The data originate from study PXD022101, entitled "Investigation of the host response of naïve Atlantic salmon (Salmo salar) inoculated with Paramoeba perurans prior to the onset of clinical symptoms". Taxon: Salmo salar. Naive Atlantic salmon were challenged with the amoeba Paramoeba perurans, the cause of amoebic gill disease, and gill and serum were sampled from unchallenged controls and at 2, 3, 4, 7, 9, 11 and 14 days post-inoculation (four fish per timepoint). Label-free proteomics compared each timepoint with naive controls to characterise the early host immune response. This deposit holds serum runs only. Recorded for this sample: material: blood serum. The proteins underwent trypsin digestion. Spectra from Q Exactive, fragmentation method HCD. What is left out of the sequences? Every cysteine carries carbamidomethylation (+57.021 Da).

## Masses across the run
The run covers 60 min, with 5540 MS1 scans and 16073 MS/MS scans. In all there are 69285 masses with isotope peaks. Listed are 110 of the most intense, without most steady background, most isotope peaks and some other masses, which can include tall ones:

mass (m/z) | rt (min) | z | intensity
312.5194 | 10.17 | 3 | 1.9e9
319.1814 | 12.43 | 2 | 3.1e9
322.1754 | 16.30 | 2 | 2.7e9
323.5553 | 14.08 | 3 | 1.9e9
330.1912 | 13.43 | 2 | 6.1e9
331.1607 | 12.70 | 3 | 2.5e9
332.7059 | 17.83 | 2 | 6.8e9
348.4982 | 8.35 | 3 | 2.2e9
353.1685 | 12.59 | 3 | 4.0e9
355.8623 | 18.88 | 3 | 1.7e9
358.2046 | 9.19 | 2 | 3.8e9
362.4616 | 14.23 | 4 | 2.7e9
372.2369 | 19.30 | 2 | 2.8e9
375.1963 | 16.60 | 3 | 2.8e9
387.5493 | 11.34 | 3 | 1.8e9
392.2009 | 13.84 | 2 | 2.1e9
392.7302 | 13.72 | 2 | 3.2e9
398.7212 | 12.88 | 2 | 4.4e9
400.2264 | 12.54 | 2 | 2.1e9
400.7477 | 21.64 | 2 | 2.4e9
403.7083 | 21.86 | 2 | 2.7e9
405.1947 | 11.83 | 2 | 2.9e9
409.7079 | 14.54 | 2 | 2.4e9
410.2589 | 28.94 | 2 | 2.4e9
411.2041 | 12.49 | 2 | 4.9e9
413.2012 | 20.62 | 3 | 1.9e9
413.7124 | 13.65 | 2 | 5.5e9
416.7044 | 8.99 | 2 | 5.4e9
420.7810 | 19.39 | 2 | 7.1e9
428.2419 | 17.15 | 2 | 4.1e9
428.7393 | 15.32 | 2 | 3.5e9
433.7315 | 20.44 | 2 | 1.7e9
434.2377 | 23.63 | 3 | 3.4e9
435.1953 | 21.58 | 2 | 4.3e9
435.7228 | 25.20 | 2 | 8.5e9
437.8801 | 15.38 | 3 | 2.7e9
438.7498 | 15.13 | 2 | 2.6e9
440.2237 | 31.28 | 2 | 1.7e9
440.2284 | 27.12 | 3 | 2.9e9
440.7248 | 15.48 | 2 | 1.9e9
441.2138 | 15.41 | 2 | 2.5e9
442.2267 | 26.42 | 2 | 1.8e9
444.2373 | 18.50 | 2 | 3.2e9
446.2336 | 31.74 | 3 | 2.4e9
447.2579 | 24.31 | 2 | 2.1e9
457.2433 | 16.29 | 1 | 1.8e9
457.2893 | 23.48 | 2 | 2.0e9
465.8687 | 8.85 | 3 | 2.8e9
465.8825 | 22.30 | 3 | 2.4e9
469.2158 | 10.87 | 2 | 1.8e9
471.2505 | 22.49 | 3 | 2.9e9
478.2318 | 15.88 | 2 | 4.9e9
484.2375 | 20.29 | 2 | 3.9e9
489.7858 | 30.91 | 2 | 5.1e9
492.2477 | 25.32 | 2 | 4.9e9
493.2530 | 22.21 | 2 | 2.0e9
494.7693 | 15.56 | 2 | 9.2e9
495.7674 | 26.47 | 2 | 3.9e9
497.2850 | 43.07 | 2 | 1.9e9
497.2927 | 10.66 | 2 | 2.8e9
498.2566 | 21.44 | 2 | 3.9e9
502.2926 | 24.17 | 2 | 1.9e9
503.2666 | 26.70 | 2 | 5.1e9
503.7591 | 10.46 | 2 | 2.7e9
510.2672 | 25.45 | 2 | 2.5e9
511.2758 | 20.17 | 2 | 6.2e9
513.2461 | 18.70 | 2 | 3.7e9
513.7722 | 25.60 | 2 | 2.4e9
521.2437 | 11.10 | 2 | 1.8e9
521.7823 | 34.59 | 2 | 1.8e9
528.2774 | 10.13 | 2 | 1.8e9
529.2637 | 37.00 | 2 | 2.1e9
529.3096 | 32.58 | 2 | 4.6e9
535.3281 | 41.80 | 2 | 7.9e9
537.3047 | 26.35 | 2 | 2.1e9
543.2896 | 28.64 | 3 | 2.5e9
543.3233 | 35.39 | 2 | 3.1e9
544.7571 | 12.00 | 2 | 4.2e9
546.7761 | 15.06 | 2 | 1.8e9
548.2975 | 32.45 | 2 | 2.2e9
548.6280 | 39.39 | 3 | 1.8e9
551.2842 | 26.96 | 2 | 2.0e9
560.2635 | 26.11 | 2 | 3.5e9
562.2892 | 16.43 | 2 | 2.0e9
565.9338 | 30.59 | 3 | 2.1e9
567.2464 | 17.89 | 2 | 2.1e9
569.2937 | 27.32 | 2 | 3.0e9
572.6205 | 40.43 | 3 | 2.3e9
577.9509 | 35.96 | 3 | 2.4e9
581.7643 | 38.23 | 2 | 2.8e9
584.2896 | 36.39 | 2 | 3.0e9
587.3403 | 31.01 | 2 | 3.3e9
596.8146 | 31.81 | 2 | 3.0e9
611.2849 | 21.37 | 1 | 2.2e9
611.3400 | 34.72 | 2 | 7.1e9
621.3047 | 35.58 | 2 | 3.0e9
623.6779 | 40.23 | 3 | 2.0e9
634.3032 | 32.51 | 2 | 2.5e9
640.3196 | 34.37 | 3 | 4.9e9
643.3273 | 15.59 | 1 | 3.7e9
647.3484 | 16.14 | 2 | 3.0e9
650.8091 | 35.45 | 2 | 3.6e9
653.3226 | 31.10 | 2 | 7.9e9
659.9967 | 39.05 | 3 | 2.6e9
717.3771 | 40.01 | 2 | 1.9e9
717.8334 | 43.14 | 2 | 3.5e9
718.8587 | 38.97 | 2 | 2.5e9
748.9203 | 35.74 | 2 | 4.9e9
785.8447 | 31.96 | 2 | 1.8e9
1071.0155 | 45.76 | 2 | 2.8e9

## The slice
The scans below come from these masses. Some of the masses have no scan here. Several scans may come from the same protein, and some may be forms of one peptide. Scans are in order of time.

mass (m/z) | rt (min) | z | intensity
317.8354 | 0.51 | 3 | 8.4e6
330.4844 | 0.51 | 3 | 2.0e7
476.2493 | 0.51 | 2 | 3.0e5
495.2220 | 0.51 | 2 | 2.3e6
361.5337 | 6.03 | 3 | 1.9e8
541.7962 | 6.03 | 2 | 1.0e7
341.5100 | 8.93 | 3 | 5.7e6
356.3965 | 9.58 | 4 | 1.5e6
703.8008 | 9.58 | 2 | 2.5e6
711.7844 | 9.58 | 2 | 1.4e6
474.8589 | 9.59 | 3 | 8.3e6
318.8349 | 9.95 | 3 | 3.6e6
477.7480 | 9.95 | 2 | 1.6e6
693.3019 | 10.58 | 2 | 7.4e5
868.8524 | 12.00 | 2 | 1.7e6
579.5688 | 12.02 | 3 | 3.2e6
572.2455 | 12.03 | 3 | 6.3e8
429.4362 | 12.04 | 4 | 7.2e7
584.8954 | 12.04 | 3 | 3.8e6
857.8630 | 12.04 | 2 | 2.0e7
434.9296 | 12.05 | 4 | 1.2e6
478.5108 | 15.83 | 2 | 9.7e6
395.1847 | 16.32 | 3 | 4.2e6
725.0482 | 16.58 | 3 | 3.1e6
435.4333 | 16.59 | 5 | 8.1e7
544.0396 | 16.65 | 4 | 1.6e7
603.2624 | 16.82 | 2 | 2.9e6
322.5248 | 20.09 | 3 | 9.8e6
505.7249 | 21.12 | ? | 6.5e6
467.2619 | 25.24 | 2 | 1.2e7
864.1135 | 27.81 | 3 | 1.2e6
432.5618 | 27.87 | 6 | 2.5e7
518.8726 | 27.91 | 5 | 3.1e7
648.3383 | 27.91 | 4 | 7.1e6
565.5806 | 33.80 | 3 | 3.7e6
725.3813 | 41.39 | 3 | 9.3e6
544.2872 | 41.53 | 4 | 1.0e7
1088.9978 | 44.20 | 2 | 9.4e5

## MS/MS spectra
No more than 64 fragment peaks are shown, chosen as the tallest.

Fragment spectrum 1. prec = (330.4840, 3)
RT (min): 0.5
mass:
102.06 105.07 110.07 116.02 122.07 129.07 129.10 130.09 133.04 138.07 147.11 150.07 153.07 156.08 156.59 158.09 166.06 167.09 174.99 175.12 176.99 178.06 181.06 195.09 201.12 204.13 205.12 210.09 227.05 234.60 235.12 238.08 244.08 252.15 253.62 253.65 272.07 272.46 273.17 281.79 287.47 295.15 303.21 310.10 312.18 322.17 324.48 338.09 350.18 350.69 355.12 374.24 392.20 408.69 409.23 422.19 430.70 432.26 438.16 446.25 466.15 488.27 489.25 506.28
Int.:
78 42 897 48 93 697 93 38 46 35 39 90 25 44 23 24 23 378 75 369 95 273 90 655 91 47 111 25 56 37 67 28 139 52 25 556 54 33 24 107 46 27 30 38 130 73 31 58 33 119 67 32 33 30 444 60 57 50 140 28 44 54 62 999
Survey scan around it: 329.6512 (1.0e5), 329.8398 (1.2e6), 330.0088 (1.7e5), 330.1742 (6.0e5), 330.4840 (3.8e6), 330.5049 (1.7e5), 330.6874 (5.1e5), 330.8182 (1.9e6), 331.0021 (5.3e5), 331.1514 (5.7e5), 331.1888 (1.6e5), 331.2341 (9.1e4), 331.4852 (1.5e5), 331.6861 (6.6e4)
Best candidate: ECGHPPHR
Chance of being right: 99%
Other contenders: none close
Source protein: Alpha-2-HS-glycoprotein 1 (ahsg1, A0A1S3KKE9)
Labelled peaks:
102.06	a1+
110.07	immonium H
133.04	immonium C(cam)
156.59	y2++
158.09	y1-NH3+
167.09	int. GH-CO
175.12	y1+
195.09	int. GH
205.12	y3++
235.12	int. HP
253.65	y4++
272.07	b2-H2O+
287.47	y7+++
295.15	y2-NH3+
312.18	y2+
322.17	y5++
324.48	p-H2O+++
350.69	y6++
355.12	int. CGH
392.20	y3-NH3+
409.23	y3+
422.19	y7-NH3++
430.70	y7++
466.15	b4-H2O+
488.27	y4-H2O+
489.25	y4-NH3+
506.28	y4+

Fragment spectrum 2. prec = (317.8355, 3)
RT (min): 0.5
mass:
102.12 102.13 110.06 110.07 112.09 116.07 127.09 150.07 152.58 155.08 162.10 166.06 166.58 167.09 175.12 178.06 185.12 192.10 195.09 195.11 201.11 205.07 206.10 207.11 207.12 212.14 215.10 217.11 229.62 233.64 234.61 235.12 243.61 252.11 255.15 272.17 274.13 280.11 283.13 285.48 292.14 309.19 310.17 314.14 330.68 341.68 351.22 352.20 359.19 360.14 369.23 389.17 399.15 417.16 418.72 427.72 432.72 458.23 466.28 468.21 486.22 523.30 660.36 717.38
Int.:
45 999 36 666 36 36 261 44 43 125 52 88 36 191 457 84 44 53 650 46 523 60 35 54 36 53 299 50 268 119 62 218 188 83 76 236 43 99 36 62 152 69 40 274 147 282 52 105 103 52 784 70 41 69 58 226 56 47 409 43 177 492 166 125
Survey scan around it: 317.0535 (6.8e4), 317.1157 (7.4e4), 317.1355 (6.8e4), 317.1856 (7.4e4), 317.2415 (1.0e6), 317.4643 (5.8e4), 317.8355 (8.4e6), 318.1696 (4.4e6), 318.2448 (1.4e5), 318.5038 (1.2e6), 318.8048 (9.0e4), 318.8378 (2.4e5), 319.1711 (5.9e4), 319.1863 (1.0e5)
Best candidate: PHGHGPPPR
Chance of being right: 99%
Other contenders: none close
Source protein: Alpha-2-HS-glycoprotein 1 (ahsg1, A0A1S3KKE9)
Labelled peaks:
110.07	immonium H
112.09	immonium R-NH3
127.09	int. GP-CO
155.08	int. GP
167.09	int. HG-CO
175.12	y1+
185.12	y3++
195.09	int. HG
195.11	int. PP
206.10	b4-H2O++
207.12	a2+
215.10	b4++
217.11	b2-H2O+
233.64	y4++
234.61	b5-H2O++
235.12	b2+
243.61	b5++
252.11	int. GHG
255.15	y2-NH3+
272.17	y2+
274.13	b3-H2O+
283.13	b6-H2O++
285.48	y8+++
292.14	b3+
330.68	y6++
351.22	y3-H2O+
352.20	y3-NH3+
359.19	y7++
369.23	y3+
389.17	int. HGHG
427.72	y8++
458.23	a5+
466.28	y4+
468.21	b5-H2O+
486.22	b5+
523.30	y5+
660.36	y6+
717.38	y7+

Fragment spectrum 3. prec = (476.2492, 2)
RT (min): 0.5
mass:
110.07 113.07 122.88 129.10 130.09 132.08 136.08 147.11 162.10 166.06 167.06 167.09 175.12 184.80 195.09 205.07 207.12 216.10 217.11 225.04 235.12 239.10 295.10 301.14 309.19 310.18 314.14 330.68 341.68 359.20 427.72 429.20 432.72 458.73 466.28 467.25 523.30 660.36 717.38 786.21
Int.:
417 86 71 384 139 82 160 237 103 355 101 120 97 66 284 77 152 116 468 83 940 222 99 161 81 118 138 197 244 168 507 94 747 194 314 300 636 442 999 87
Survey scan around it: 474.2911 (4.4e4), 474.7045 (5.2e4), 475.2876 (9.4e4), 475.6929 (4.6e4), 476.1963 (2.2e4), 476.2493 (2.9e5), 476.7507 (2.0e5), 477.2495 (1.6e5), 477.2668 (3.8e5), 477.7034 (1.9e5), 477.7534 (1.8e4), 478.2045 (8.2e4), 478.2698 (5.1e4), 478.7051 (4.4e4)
The same neutral mass as scan 2, at another charge and at about the same time. The peaks in common include that scan's y1+, y4+, y5+, y6+, y6++, y7+, y7++ and y8++.
Best candidate: PHGHGPPPR
Chance of being right: 99%
Other contenders: none close
Source protein: Alpha-2-HS-glycoprotein 1 (ahsg1, A0A1S3KKE9)
Labelled peaks:
110.07	immonium H
167.09	int. HG-CO
175.12	y1+
195.09	int. HG
207.12	a2+
217.11	b2-H2O+
235.12	b2+
330.68	y6++
359.20	y7++
427.72	y8++
429.20	b4+
466.28	y4+
467.25	p-H2O++
523.30	y5+
660.36	y6+
717.38	y7+

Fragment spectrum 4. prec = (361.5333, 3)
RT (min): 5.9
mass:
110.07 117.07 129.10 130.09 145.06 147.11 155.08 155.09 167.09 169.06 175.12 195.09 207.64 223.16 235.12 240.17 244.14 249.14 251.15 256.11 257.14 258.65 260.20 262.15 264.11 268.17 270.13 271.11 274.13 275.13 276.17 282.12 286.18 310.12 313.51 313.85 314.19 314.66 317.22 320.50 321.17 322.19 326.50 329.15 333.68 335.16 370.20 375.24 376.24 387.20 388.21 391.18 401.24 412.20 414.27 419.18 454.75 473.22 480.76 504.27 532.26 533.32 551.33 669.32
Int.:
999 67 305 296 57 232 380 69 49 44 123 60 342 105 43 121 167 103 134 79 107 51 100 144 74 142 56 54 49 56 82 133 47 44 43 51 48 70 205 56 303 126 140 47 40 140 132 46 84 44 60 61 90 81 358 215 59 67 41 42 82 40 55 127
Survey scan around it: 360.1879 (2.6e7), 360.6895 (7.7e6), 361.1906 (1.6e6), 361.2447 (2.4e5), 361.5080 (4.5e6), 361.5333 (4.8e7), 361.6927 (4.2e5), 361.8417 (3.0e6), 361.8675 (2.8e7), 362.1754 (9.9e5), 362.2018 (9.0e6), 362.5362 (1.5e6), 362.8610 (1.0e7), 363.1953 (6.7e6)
Best candidate: SGHHIHPGIK
Chance of being right: 99%
Other contenders: none close
Source protein: Alpha-2-HS-glycoprotein 1 (ahsg1, A0A1S3KKE9)
Labelled peaks:
110.07	immonium H
117.07	a2+
129.10	y1-H2O+
130.09	y1-NH3+
145.06	b2+
147.11	y1+
155.08	int. PG
167.09	int. GH-CO
195.09	int. GH
207.64	y4++
223.16	int. HI-CO
235.12	int. HP
251.15	int. HI
260.20	y2+
264.11	b3-H2O+
268.17	int. PGI
275.13	int. HH
276.17	y5++
282.12	b3+
313.51	y8+++
313.85	y8+++ iso1
317.22	y3+
335.16	b6++
388.21	int. HHI
391.18	a4+
401.24	y7++
412.20	b8++
414.27	y4+
419.18	b4+
504.27	a5+
532.26	b5+
551.33	y5+
669.32	b6+

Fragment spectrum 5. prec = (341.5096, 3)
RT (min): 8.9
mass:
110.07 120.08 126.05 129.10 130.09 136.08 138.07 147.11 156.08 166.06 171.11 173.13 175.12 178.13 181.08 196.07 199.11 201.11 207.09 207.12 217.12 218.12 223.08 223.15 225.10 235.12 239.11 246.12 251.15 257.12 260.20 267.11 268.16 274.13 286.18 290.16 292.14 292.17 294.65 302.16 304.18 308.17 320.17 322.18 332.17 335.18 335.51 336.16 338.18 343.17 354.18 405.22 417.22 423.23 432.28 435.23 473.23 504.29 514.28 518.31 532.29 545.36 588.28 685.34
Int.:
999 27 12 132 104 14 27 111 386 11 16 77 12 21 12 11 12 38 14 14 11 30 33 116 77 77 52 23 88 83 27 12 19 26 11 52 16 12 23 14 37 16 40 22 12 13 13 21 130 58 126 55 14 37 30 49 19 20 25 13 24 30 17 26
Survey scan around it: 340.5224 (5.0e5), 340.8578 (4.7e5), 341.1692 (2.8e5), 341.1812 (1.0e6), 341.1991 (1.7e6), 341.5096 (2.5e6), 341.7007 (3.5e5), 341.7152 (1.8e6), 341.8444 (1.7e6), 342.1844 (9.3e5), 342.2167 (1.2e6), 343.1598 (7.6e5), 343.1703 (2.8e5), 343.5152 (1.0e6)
Best candidate: HSLPPHPTH
Chance of being right: 99%
Other contenders: none close
Source protein: Alpha-2-HS-glycoprotein 1 (ahsg1, A0A1S3KKE9)
Labelled peaks:
110.07	immonium H
138.07	y1-H2O+
156.08	y1+
171.11	int. PT-CO
199.11	int. PT
207.09	b2-H2O+
207.12	int. PH-CO
218.12	b4++
225.10	b2+
235.12	int. PH
239.11	y2-H2O+
246.12	y4++
257.12	y2+
294.65	y5++
320.17	b3-H2O+
332.17	int. PPH
335.18	b6++
335.51	p-H2O+++
336.16	y3-H2O+
338.18	b3+
343.17	y6++
354.18	y3+
417.22	b4-H2O+
435.23	b4+
473.23	y4-H2O+
514.28	b5-H2O+
532.29	b5+
685.34	y6+

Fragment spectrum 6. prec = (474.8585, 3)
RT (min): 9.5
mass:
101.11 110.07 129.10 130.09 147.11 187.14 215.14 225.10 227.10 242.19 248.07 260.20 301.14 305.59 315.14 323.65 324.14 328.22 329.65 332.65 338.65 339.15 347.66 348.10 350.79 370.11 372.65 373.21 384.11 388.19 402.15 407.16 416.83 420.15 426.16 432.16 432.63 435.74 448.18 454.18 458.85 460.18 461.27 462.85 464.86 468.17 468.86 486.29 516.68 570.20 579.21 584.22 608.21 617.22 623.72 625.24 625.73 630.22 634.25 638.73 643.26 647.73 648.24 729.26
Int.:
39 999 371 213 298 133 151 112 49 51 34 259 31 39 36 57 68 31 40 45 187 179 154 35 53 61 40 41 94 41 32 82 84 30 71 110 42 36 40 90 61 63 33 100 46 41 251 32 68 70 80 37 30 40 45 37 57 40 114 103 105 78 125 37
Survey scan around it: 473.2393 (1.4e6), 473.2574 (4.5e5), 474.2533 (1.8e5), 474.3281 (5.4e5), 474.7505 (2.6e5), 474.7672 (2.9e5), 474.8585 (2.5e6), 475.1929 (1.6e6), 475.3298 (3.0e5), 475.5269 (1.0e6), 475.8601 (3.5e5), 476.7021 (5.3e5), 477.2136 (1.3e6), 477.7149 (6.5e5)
Best candidate: HSCNTEPVSPEK and a calcium ion in place of two protons (+37.947 Da), position not fixed by the fragments
Chance of being right: 90%
Other contenders: none close
Source protein: Alpha-2-HS-glycoprotein 1 (ahsg1, A0A1S3KKE9)
Labelled peaks:
101.11	immonium K
110.07	immonium H
129.10	y1-H2O+
130.09	y1-NH3+
147.11	y1+
225.10	b2+
373.21	y3+
384.11	b6++
432.63	b7++
468.86	p-H2O+++
516.68	b9-H2O++
630.22	b11-NH3++
634.25	y11-H2O++
638.73	b11++
643.26	y11++

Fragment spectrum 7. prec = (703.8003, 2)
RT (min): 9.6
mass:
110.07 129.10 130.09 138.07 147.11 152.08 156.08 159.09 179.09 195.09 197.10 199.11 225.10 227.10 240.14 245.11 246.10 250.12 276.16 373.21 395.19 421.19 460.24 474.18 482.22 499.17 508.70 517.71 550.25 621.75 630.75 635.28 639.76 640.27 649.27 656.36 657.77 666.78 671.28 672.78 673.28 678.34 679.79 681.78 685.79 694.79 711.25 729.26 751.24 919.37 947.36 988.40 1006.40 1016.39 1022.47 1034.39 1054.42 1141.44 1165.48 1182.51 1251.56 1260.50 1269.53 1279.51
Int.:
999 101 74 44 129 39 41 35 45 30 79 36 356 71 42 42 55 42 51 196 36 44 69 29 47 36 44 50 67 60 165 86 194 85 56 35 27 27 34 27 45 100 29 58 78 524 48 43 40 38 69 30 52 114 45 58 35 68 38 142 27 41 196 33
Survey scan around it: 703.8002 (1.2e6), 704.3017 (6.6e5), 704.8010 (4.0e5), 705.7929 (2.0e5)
Against scan 6, the neutral mass is about 15.97 Da lighter. Recurring here: scan 6's b2+, y1+ and y3+. Shifted by that mass, divided by the ion's charge: that scan's b11++ to 630.75, y11++ to 635.28.
Best candidate: HSCNTEPVSPEK + a sodium ion in place of a proton (+21.982 Da) (site open)
Chance of being right: 90%
Other contenders: none close
Source protein: Alpha-2-HS-glycoprotein 1 (ahsg1, A0A1S3KKE9)
Labelled peaks:
110.07	immonium H
129.10	y1-H2O+
130.09	y1-NH3+
147.11	y1+
197.10	a2+
199.11	int. PE-CO
225.10	b2+
227.10	int. PE
276.16	y2+
373.21	y3+
395.19	y7-H2O++
460.24	y4+
474.18	b8++
499.17	b4+
508.70	b9-H2O++
517.71	b9++
621.75	b11-H2O++
630.75	b11++
635.28	y11++
656.36	y6+
694.79	p-H2O++
751.24	b6+
919.37	a8+
947.36	b8+
1006.40	a9+
1016.39	b9-H2O+
1022.47	y9+
1034.39	b9+
1165.48	y10-NH3+
1182.51	y10+
1260.50	b11+
1269.53	y11+

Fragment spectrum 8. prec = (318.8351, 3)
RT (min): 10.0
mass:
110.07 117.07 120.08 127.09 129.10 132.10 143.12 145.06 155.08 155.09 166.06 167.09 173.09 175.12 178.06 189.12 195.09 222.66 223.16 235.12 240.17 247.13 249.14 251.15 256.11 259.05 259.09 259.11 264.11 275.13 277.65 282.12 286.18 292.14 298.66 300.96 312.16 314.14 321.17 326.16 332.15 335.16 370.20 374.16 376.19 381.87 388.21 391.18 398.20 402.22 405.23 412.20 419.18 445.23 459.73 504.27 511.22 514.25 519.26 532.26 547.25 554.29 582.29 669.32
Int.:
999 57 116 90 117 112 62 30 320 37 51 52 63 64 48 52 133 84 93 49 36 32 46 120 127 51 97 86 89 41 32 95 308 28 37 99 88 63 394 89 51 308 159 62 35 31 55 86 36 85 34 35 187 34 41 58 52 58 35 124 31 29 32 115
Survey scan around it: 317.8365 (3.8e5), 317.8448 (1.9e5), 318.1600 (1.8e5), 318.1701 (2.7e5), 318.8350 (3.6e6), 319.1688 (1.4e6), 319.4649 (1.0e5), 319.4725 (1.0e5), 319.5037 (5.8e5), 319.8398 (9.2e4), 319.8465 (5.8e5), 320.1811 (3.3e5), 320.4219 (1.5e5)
Against scan 4, the neutral mass is about 128.09 Da lighter. Shared peaks include scan 4's b2+, b3+, b4+, b5+, b6+, b6++ and b8++. Shifted by that mass: scan 4's y2+ to 132.10 (y1+ here), y3+ to 189.12 (y2+ here), y4+ to 286.18 (y3+ here).
Best candidate: SGHHIHPGI
Chance of being right: 99%
Other contenders: none close
Source protein: Alpha-2-HS-glycoprotein 1 (ahsg1, A0A1S3KKE9)
Labelled peaks:
110.07	immonium H
117.07	a2+
127.09	int. PG-CO
132.10	y1+
145.06	b2+
155.08	int. PG
167.09	int. GH-CO
189.12	y2+
195.09	int. GH
223.16	int. HI-CO
235.12	int. HP
247.13	int. HH-CO
251.15	int. HI
264.11	b3-H2O+
275.13	int. HH
282.12	b3+
286.18	y3+
292.14	int. HPG
326.16	b6-H2O++
332.15	int. GHH
335.16	b6++
388.21	int. HHI
391.18	a4+
405.23	y4-H2O+
412.20	b8++
419.18	b4+
445.23	int. GHHI
504.27	a5+
514.25	b5-H2O+
532.26	b5+
669.32	b6+

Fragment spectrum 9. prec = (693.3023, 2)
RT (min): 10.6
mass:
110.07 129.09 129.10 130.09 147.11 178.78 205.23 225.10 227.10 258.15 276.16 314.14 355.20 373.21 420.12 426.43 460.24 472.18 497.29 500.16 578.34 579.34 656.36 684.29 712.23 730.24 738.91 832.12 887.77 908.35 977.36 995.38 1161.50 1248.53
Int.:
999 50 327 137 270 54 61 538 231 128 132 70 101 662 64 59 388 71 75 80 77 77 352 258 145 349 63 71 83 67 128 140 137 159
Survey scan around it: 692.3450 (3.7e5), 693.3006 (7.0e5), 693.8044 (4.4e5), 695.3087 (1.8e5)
Compared with scan 7, the neutral mass is about 21.00 Da lighter. Recurring here: scan 7's b2+, y1+, y2+, y3+, y4+ and y6+. Shifted by that mass: that scan's b6+ to 730.24, y10+ to 1161.50, y11+ to 1248.53.
Best candidate: HSCN[+0.9840]TEPVSPEK
Chance of being right: 99%
Other contenders: none close
Source protein: Alpha-2-HS-glycoprotein 1 (ahsg1, A0A1S3KKE9)
Labelled peaks:
110.07	immonium H
129.10	y1-H2O+
130.09	y1-NH3+
147.11	y1+
225.10	b2+
227.10	int. EP
258.15	y2-H2O+
276.16	y2+
314.14	int. SPE
355.20	y3-H2O+
373.21	y3+
460.24	y4+
500.16	b4+
656.36	y6+
684.29	p-H2O++
712.23	b6-H2O+
730.24	b6+
908.35	b8-H2O+
995.38	b9-H2O+
1161.50	y10+
1248.53	y11+

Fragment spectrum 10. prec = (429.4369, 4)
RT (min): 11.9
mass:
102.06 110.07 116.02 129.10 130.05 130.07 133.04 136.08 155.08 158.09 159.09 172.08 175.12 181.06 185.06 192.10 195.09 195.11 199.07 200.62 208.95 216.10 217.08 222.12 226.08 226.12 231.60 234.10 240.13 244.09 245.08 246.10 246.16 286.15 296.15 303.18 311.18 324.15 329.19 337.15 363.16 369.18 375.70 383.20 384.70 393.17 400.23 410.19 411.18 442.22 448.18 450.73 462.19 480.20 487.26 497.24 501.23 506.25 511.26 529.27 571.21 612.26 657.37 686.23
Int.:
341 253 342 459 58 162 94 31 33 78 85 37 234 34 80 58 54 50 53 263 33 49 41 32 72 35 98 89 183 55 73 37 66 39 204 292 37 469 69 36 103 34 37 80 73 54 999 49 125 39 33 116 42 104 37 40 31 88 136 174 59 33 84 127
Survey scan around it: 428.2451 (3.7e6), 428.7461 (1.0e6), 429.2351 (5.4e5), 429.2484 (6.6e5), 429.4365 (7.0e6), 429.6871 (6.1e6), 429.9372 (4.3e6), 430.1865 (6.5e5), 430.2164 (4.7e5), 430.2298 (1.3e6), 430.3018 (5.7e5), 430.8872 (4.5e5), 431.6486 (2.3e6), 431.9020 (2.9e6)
Best candidate: HWSCDENEKEPGAR
Chance of being right: 99%
Other contenders: none close
Source protein: Alpha-2-HS-glycoprotein 1 (ahsg1, A0A1S3KKE9)
Labelled peaks:
102.06	immonium E
110.07	immonium H
133.04	immonium C(cam)
155.08	int. PG
158.09	y1-NH3+
159.09	immonium W
175.12	y1+
200.62	y4++
216.10	int. EN-CO
217.08	int. DE-CO
226.08	int. EN-H2O
226.12	int. PGA
244.09	int. EN
245.08	int. DE
246.16	y2+
286.15	y3-NH3+
296.15	a2+
303.18	y3+
324.15	b2+
329.19	y6++
383.20	y4-NH3+
384.70	y7-H2O++
393.17	b3-H2O+
400.23	y4+
411.18	b3+
442.22	y8-NH3++
450.73	y8++
501.23	int. ENEK
506.25	y9-H2O++
511.26	y5-H2O+
529.27	y5+
571.21	b4+
657.37	y6+
686.23	b5+

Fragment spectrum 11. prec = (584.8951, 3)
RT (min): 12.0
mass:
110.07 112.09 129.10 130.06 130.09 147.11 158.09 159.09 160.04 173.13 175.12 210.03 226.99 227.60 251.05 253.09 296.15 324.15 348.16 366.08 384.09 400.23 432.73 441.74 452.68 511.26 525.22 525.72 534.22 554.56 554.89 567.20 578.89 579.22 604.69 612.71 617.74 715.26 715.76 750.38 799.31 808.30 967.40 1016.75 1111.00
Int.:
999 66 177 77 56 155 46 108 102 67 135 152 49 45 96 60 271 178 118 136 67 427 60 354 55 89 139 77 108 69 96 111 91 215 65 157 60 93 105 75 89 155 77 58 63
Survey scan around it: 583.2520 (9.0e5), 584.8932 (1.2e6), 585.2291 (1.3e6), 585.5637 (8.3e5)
Best candidate: HWSCDENEKEPGAR, carrying a calcium ion in place of two protons (+37.947 Da) at an undetermined site
Chance of being right: 40%
Other contenders: none close
Source protein: Alpha-2-HS-glycoprotein 1 (ahsg1, A0A1S3KKE9), if the peptide is right
Labelled peaks:
110.07	immonium H
112.09	immonium R-NH3
158.09	y1-NH3+
159.09	immonium W
175.12	y1+
296.15	a2+
324.15	b2+
348.16	y6++
400.23	y4+
525.22	y9-H2O++
534.22	y9++
578.89	p-H2O+++
579.22	p-NH3+++
715.26	y12++
715.76	y12++ iso1
799.31	y13-H2O++
808.30	y13++

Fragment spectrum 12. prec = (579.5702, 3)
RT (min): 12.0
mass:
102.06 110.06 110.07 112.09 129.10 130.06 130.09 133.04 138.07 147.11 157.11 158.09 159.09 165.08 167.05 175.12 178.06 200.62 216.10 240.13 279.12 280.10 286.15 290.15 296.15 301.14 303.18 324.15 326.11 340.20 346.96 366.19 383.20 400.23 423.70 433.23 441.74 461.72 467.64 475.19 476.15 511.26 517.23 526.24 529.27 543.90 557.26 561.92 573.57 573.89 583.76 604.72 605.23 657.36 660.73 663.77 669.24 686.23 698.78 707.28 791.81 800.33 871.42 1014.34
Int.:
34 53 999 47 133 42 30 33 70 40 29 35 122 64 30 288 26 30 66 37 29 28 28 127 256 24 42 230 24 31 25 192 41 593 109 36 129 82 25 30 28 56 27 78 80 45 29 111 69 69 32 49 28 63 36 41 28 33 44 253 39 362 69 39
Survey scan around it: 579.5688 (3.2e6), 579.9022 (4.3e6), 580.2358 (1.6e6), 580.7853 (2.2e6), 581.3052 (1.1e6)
Relative to scan 10, the neutral mass is about 21.97 Da heavier. The peaks in common include that scan's b2+, b5+, y1+, y3+, y4+, y4++, y5+ and y6+. Shifted by that mass, divided by the ion's charge: that scan's y8++ to 461.72.
Best candidate: HWSCDENEKEPGAR plus a sodium ion in place of a proton (+21.982 Da), site not determined
Chance of being right: 90%
Other contenders: none close
Source protein: Alpha-2-HS-glycoprotein 1 (ahsg1, A0A1S3KKE9)
Labelled peaks:
102.06	immonium E
110.07	immonium H
112.09	immonium R-NH3
133.04	immonium C(cam)
157.11	y1-H2O+
158.09	y1-NH3+
159.09	immonium W
175.12	y1+
200.62	y4++
286.15	y3-NH3+
296.15	a2+
303.18	y3+
324.15	b2+
383.20	y4-NH3+
400.23	y4+
461.72	y8++
511.26	y5-H2O+
517.23	y9-H2O++
526.24	y9++
529.27	y5+
573.57	p-H2O+++
573.89	p-NH3+++
583.76	y10++
604.72	b9++
657.36	y6+
660.73	b10-NH3++
663.77	y11++
669.24	b10++
686.23	b5+
698.78	y12-NH3++
707.28	y12++
791.81	y13-NH3++
800.33	y13++

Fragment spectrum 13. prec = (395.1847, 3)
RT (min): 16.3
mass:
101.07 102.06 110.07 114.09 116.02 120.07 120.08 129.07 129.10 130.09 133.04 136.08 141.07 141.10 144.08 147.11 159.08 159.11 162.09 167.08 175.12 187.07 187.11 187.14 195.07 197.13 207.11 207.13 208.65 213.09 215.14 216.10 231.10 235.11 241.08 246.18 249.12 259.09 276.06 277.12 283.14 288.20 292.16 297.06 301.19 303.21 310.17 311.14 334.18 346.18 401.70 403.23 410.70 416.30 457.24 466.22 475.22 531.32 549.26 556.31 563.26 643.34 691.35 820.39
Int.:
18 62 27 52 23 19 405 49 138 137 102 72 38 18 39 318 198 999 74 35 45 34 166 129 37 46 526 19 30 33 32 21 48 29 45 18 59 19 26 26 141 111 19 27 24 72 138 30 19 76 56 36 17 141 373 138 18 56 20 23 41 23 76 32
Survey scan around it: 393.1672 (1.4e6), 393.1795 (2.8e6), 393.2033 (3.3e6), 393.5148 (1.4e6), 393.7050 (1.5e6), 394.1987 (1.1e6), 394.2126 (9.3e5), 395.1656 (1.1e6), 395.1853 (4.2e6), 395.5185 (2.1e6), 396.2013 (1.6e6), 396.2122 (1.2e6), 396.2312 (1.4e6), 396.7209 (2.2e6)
Best candidate: SFEECDIRK
Chance of being right: 99%
Other contenders: none close
Source protein: Alpha-2-HS-glycoprotein 1 (ahsg1, A0A1S3KKE9)
Labelled peaks:
102.06	immonium E
120.08	immonium F
129.10	y1-H2O+
130.09	y1-NH3+
133.04	immonium C(cam)
147.11	y1+
207.11	a2+
208.65	y3++
235.11	b2+
303.21	y2+
346.18	y5++
401.70	y6-H2O++
410.70	y6++
416.30	y3+
466.22	y7-H2O++
475.22	y7++
531.32	y4+
691.35	y5+
820.39	y6+

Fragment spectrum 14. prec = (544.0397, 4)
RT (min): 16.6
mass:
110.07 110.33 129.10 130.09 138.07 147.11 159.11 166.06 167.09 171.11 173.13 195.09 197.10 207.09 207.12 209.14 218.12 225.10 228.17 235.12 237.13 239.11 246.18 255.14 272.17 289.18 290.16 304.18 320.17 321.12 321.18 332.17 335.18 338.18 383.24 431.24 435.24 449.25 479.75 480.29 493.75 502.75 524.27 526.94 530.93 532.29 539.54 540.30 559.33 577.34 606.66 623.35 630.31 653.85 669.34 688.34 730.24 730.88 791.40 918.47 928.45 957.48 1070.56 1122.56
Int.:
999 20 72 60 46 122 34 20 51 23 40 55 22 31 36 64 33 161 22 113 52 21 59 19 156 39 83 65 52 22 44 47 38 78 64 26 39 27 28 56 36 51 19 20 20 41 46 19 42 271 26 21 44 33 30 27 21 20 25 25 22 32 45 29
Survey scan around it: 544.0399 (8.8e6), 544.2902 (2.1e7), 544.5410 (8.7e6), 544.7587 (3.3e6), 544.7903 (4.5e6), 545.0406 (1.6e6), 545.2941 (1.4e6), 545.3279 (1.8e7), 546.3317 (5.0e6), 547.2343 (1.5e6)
Against scan 5, the neutral mass is about 1150.62 Da heavier. The peaks in common include scan 5's b2+, b3+, b4+, b4++, b5+ and b6++. Moved by the same mass, divided by the ion's charge: that scan's y6++ to 918.47 (y17++ here).
Best candidate: HSLPPHPTHVLGEGHPPHVK
Chance of being right: 99%
Other contenders: none close
Source protein: Alpha-2-HS-glycoprotein 1 (ahsg1, A0A1S3KKE9)
Labelled peaks:
110.07	immonium H
129.10	y1-H2O+
130.09	y1-NH3+
147.11	y1+
167.09	int. GH-CO
171.11	int. LG
195.09	int. GH
197.10	a2+
207.09	b2-H2O+
207.12	int. PH-CO
209.14	int. HV-CO
218.12	b4++
225.10	b2+
228.17	y2-H2O+
235.12	int. PH
237.13	int. HV
239.11	int. TH
246.18	y2+
289.18	y5++
320.17	b3-H2O+
332.17	int. PPH
335.18	b6++
338.18	b3+
383.24	y3+
431.24	int. PPHV
435.24	b4+
480.29	y4+
493.75	b9-H2O++
502.75	b9++
532.29	b5+
539.54	p-H2O++++
577.34	y5+
653.85	y12++
669.34	b6+
918.47	y17++
957.48	y9+
1070.56	y10+

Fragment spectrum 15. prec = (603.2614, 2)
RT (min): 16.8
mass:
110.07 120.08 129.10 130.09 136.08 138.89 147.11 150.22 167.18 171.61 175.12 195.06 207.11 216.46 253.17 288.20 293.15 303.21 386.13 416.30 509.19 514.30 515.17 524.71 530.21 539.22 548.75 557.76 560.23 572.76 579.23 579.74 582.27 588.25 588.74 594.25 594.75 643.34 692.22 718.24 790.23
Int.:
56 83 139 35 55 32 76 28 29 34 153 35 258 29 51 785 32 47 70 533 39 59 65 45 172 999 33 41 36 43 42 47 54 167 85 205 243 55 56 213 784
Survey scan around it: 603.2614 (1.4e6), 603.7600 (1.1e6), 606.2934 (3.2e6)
Relative to scan 13, the neutral mass is about 21.98 Da heavier. Recurring here: scan 13's y1+, y2+ and y3+.
Best candidate: SFEECDIRK and a sodium ion in place of a proton (+21.982 Da), position not fixed by the fragments
Chance of being right: 85%
Other contenders: none close
Source protein: Alpha-2-HS-glycoprotein 1 (ahsg1, A0A1S3KKE9)
Labelled peaks:
120.08	immonium F
129.10	y1-H2O+
130.09	y1-NH3+
147.11	y1+
207.11	a2+
303.21	y2+
386.13	b3+
416.30	y3+
514.30	y4-NH3+
515.17	b4+
530.21	b8++
594.25	p-H2O++
594.75	p-NH3++
790.23	b6+

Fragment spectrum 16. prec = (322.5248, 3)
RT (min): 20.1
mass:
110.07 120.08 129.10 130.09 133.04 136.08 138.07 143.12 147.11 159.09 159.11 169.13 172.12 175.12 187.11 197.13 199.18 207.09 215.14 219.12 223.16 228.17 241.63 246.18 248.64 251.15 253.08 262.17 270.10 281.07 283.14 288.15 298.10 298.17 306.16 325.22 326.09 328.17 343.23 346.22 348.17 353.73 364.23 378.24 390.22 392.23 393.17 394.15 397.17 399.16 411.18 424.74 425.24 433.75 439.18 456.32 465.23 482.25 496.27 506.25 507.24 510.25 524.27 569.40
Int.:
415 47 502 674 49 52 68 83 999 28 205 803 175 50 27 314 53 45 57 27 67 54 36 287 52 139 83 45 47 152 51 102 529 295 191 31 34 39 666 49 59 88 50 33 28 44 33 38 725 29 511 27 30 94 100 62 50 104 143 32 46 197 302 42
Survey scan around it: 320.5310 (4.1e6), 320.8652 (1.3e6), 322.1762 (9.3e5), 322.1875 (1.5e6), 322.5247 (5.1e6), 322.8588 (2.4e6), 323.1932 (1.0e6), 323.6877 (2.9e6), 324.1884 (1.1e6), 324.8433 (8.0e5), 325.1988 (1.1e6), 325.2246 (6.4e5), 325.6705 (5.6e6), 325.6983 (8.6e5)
Best candidate: VCHLIPVK
Chance of being right: 99%
Other contenders: none close
Source protein: Prosaposin isoform X1 (psap, A0ABM3DHH9)
Labelled peaks:
110.07	immonium H
129.10	y1-H2O+
130.09	y1-NH3+
133.04	immonium C(cam)
147.11	y1+
169.13	int. PV-CO
172.12	y3++
197.13	int. PV
223.16	int. HL-CO
228.17	y2-H2O+
246.18	y2+
251.15	int. HL
270.10	int. CH-CO
298.10	int. CH
325.22	y3-H2O+
343.23	y3+
353.73	y6++
364.23	int. HLI
397.17	b3+
411.18	int. CHL
433.75	y7++
456.32	y4+
482.25	a4+
510.25	b4+
524.27	int. CHLI
569.40	y5+

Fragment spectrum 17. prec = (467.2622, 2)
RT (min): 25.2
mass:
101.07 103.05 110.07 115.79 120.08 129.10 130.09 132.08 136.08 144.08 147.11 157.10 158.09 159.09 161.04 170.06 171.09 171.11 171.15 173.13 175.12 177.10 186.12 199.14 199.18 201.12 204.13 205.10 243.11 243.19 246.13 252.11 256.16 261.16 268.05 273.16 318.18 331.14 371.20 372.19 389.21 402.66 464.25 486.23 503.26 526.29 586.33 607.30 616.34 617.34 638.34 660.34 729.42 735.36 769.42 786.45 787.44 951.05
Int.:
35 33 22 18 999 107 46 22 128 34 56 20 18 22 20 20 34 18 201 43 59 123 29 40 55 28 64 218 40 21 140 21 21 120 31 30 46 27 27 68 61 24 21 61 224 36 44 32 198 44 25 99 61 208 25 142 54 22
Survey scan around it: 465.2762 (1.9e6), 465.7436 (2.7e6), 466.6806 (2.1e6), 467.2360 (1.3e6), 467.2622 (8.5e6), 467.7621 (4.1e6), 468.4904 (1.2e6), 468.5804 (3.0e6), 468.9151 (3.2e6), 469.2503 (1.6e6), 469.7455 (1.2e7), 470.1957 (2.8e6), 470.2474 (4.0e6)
Best candidate: FGLINQGGK
Chance of being right: 99%
Other contenders: none close
Source protein: Complement C4 (LOC106612870, A0A1S3T028)
Labelled peaks:
101.07	immonium Q
120.08	immonium F
129.10	y1-H2O+
130.09	y1-NH3+
147.11	y1+
171.11	int. GL
177.10	a2+
186.12	y2-H2O+
204.13	y2+
205.10	b2+
243.11	int. NQ
261.16	y3+
318.18	b3+
371.20	y4-H2O+
372.19	y4-NH3+
389.21	y4+
486.23	y5-NH3+
503.26	y5+
616.34	y6+
729.42	y7+
769.42	y8-NH3+
786.45	y8+

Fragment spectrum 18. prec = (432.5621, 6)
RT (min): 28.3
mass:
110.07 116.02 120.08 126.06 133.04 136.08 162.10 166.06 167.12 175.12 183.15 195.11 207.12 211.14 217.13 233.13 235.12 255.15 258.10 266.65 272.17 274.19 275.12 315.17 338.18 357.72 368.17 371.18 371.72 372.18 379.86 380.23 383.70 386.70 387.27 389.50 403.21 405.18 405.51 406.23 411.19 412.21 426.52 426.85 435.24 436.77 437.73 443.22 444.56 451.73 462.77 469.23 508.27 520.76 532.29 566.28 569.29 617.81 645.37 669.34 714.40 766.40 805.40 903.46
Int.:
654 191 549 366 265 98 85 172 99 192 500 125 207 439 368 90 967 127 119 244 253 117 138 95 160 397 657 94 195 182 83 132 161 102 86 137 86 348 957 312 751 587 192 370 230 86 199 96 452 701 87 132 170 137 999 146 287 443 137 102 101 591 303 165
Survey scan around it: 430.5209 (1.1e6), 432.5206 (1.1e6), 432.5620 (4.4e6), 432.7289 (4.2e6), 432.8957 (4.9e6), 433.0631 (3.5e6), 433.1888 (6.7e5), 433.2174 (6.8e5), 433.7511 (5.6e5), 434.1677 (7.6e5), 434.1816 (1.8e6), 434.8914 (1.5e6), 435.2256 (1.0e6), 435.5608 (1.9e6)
Best candidate: IPPSIHPLCPFPPPHHPHPYPR
Chance of being right: 99%
Other contenders: none close
Source protein: Alpha-2-HS-glycoprotein 1 (ahsg1, A0A1S3KKE9)
Labelled peaks:
110.07	immonium H
120.08	immonium F
133.04	immonium C(cam)
136.08	immonium Y
167.12	int. PP-CO
175.12	y1+
183.15	a2+
195.11	int. PP
207.12	int. HP-CO
211.14	b2+
235.12	int. HP
255.15	y2-NH3+
266.65	y4++
272.17	y2+
275.12	int. HH
371.18	int. PLC
371.72	b7++
372.18	int. PHH
379.86	y9+++
383.70	y6++
412.21	y10+++
435.24	y3+
444.56	y11+++
469.23	int. PPHH
508.27	b9++
520.76	y8++
532.29	y4+
566.28	int. PPPHH
569.29	y9++
617.81	y10++
645.37	b6+
669.34	y5+
766.40	y6+
903.46	y7+

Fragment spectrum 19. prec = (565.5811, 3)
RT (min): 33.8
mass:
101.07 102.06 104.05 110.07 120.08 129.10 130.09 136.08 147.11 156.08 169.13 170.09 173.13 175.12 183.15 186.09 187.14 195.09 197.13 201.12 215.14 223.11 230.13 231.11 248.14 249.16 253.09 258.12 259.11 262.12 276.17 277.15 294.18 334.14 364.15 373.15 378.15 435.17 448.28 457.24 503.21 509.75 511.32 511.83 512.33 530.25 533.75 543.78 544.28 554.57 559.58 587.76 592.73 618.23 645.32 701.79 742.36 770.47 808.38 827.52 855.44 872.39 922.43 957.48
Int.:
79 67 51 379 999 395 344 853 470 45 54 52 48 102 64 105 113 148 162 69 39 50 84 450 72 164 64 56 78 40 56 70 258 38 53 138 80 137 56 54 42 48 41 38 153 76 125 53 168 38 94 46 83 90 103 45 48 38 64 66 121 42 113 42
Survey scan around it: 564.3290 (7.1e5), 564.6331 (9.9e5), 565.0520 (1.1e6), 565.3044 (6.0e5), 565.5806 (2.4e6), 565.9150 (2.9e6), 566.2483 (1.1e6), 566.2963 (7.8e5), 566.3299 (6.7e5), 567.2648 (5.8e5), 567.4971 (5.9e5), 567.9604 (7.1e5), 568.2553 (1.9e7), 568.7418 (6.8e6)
Best candidate: QFNMDHNYTSYFK
Chance of being right: 99%
Other contenders: none close
Source protein: Alpha-2-HS-glycoprotein 1 (ahsg1, A0A1S3KKE9)
Labelled peaks:
101.07	a1+
104.05	immonium M
110.07	immonium H
120.08	immonium F
129.10	y1-H2O+
130.09	y1-NH3+
136.08	immonium Y
147.11	y1+
248.14	a2+
253.09	int. DH
258.12	b2-H2O+
259.11	b2-NH3+
262.12	int. FN
276.17	y2-H2O+
277.15	y2-NH3+
294.18	y2+
373.15	b3-NH3+
378.15	b6-H2O++
435.17	b7-H2O++
457.24	y3+
503.21	b4-H2O+
530.25	y8++
544.28	y4+
559.58	p-H2O+++
587.76	y9++
618.23	b5-H2O+
645.32	y5+
701.79	y11-NH3++
808.38	y6+
922.43	y7+

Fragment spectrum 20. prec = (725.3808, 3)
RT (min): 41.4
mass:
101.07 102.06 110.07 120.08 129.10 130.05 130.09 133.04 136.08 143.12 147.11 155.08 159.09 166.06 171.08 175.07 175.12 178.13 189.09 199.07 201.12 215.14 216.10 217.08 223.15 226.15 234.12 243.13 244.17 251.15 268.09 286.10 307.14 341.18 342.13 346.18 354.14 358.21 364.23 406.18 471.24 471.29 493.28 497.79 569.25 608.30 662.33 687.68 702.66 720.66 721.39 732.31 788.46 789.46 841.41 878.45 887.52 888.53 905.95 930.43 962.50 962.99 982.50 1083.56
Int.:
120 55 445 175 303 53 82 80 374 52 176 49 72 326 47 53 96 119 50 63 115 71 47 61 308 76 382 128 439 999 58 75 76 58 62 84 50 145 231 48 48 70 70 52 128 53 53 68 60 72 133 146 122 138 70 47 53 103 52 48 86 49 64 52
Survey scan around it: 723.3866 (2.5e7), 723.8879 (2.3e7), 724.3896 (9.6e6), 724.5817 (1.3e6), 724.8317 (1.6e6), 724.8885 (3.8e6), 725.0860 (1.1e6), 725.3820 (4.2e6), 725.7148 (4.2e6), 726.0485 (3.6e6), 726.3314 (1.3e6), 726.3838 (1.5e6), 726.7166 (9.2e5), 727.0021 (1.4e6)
Best candidate: LHLELDLQETTCHIINPK
Chance of being right: 99%
Other contenders: none close
Source protein: Alpha-2-HS-glycoprotein 1 (ahsg1, A0A1S3KKE9)
Labelled peaks:
101.07	immonium Q
102.06	immonium E
110.07	immonium H
129.10	y1-H2O+
130.09	y1-NH3+
133.04	immonium C(cam)
147.11	y1+
215.14	int. LE-CO
223.15	a2+
226.15	y2-H2O+
243.13	int. LE
244.17	y2+
251.15	b2+
341.18	y3-NH3+
358.21	y3+
364.23	b3+
471.29	y4+
493.28	b4+
662.33	y11-NH3++
687.68	y17+++
721.39	b6+
905.95	y15++
962.50	y16++
982.50	y8+
1083.56	y9+

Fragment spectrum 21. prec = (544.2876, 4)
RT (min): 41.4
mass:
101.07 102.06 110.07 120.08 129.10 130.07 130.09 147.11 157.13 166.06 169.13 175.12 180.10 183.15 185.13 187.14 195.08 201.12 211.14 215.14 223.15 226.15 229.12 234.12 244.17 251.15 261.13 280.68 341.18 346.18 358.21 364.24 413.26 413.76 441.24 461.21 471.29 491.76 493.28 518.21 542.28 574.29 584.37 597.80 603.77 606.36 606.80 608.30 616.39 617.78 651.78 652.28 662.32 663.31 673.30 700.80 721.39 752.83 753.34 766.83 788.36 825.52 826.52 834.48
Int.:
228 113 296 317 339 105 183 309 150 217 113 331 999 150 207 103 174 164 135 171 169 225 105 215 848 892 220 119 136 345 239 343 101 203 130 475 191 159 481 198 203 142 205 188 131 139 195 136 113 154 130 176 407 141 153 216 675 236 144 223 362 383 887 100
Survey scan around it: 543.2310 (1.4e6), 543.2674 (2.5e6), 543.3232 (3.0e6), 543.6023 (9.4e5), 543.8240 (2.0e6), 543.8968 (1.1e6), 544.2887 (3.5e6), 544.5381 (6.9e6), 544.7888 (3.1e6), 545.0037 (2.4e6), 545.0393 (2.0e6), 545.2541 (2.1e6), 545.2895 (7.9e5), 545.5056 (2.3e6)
Same neutral mass as scan 20, in a different charge state and at about the same time. Recurring here: that scan's b2+, b3+, b4+, b6+, y1+, y2+, y3+ and y4+.
Best candidate: LHLELDLQETTCHIINPK
Chance of being right: 99%
Other contenders: none close
Source protein: Alpha-2-HS-glycoprotein 1 (ahsg1, A0A1S3KKE9)
Labelled peaks:
101.07	immonium Q
102.06	immonium E
110.07	immonium H
129.10	y1-H2O+
130.09	y1-NH3+
147.11	y1+
223.15	a2+
226.15	y2-H2O+
244.17	y2+
251.15	b2+
341.18	y3-NH3+
358.21	y3+
364.24	b3+
441.24	y7++
471.29	y4+
491.76	y8++
493.28	b4+
542.28	y9++
584.37	y5+
597.80	y10-H2O++
606.36	b5+
606.80	y10++
662.32	y11-NH3++
721.39	b6+

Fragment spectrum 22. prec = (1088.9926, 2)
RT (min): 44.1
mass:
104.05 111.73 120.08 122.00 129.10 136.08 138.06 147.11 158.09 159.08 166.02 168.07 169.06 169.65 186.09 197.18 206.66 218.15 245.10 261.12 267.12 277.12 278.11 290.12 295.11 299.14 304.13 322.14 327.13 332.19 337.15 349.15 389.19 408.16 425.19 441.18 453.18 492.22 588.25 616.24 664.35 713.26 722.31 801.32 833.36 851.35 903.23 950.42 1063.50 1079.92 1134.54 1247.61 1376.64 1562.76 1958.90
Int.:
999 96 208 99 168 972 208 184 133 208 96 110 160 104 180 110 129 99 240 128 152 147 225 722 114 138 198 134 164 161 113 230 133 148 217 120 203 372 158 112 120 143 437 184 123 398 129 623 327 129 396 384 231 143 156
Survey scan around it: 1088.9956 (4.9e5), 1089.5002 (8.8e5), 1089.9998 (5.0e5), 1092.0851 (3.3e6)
Best candidate: TGMYYNAELAIVETECNAK
Chance of being right: 99%
Other contenders: none close
Source protein: Alpha-2-HS-glycoprotein 1 (ahsg1, A0A1S3KKE9)
Labelled peaks:
104.05	immonium M
129.10	y1-H2O+
136.08	immonium Y
147.11	y1+
158.09	int. NA-CO
159.08	b2+
186.09	int. NA
218.15	y2+
267.12	int. MY-CO
278.11	int. YN
290.12	b3+
295.11	int. MY
299.14	int. YY-CO
327.13	int. YY
332.19	y3+
349.15	int. YNA
425.19	a4+
441.18	int. YYN
453.18	b4+
492.22	y4+
616.24	b5+
713.26	b6-NH3+
722.31	y6+
801.32	b7+
833.36	y7-H2O+
851.35	y7+
950.42	y8+
1063.50	y9+
1134.54	y10+
1247.61	y11+

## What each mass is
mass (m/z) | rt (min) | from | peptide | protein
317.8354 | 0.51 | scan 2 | PHGHGPPPR | ahsg1
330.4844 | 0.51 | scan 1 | ECGHPPHR | ahsg1
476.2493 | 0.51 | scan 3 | PHGHGPPPR | ahsg1
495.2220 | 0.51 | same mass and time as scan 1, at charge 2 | ECGHPPHR | ahsg1
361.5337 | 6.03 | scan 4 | SGHHIHPGIK | ahsg1
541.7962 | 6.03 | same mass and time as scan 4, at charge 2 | SGHHIHPGIK | ahsg1
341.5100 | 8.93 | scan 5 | HSLPPHPTH | ahsg1
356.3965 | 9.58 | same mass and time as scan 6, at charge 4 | HSCNTEPVSPEK plus a calcium ion in place of two protons (+37.947 Da), site not determined | ahsg1
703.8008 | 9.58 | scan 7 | HSCNTEPVSPEK plus a sodium ion in place of a proton (+21.982 Da), site not determined | ahsg1
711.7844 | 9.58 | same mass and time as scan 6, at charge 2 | HSCNTEPVSPEK + a calcium ion in place of two protons (+37.947 Da) (site open) | ahsg1
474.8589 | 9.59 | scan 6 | HSCNTEPVSPEK with a calcium ion in place of two protons (+37.947 Da) (unlocalised) | ahsg1
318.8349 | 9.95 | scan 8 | SGHHIHPGI | ahsg1
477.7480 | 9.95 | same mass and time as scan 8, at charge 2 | SGHHIHPGI | ahsg1
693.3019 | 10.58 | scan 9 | HSCN[+0.9840]TEPVSPEK | ahsg1
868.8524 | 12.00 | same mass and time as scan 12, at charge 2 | HWSCDENEKEPGAR + a sodium ion in place of a proton (+21.982 Da) (site open) | ahsg1
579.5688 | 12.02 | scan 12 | HWSCDENEKEPGAR + a sodium ion in place of a proton (+21.982 Da) (site open) | ahsg1
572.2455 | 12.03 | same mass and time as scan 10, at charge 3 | HWSCDENEKEPGAR | ahsg1
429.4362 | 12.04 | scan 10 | HWSCDENEKEPGAR | ahsg1
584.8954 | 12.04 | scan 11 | HWSCDENEKEPGAR, carrying a calcium ion in place of two protons (+37.947 Da) at an undetermined site (only a guess) | ahsg1, if the peptide is right
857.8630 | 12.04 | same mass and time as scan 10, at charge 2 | HWSCDENEKEPGAR | ahsg1
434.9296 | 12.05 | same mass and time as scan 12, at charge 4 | HWSCDENEKEPGAR, carrying a sodium ion in place of a proton (+21.982 Da) at an undetermined site | ahsg1
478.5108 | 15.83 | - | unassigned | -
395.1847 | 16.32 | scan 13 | SFEECDIRK | ahsg1
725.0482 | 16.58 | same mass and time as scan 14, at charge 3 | HSLPPHPTHVLGEGHPPHVK | ahsg1
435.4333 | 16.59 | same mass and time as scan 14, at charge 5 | HSLPPHPTHVLGEGHPPHVK | ahsg1
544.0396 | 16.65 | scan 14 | HSLPPHPTHVLGEGHPPHVK | ahsg1
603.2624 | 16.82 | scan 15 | SFEECDIRK with a sodium ion in place of a proton (+21.982 Da); the site is not settled | ahsg1
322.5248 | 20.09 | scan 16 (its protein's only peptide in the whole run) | VCHLIPVK | psap (rests on one peptide)
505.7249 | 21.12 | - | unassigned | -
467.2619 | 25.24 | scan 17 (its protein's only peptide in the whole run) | FGLINQGGK | Complement C4 (A0A1S3T028) (rests on one peptide)
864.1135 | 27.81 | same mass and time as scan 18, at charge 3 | IPPSIHPLCPFPPPHHPHPYPR | ahsg1
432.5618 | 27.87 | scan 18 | IPPSIHPLCPFPPPHHPHPYPR | ahsg1
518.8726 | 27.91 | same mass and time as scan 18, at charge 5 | IPPSIHPLCPFPPPHHPHPYPR | ahsg1
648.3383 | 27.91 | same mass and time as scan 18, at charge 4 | IPPSIHPLCPFPPPHHPHPYPR | ahsg1
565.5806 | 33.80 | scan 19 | QFNMDHNYTSYFK | ahsg1
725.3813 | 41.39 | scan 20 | LHLELDLQETTCHIINPK | ahsg1
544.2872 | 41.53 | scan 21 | LHLELDLQETTCHIINPK | ahsg1
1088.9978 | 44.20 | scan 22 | TGMYYNAELAIVETECNAK | ahsg1

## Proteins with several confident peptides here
- Scans 1, 2, 3, 4, 5, 6, 7, 8, 9, 10, 12, 13, 14, 15, 18, 19, 20, 21 and 22: 13 peptides of Alpha-2-HS-glycoprotein 1 (ahsg1, A0A1S3KKE9). These scans cover residues 33-46, 81-107, 133-144, 173-185, 200-218, 270-287 and 346-396 of its 397 residues. Scan 11 may belong here too.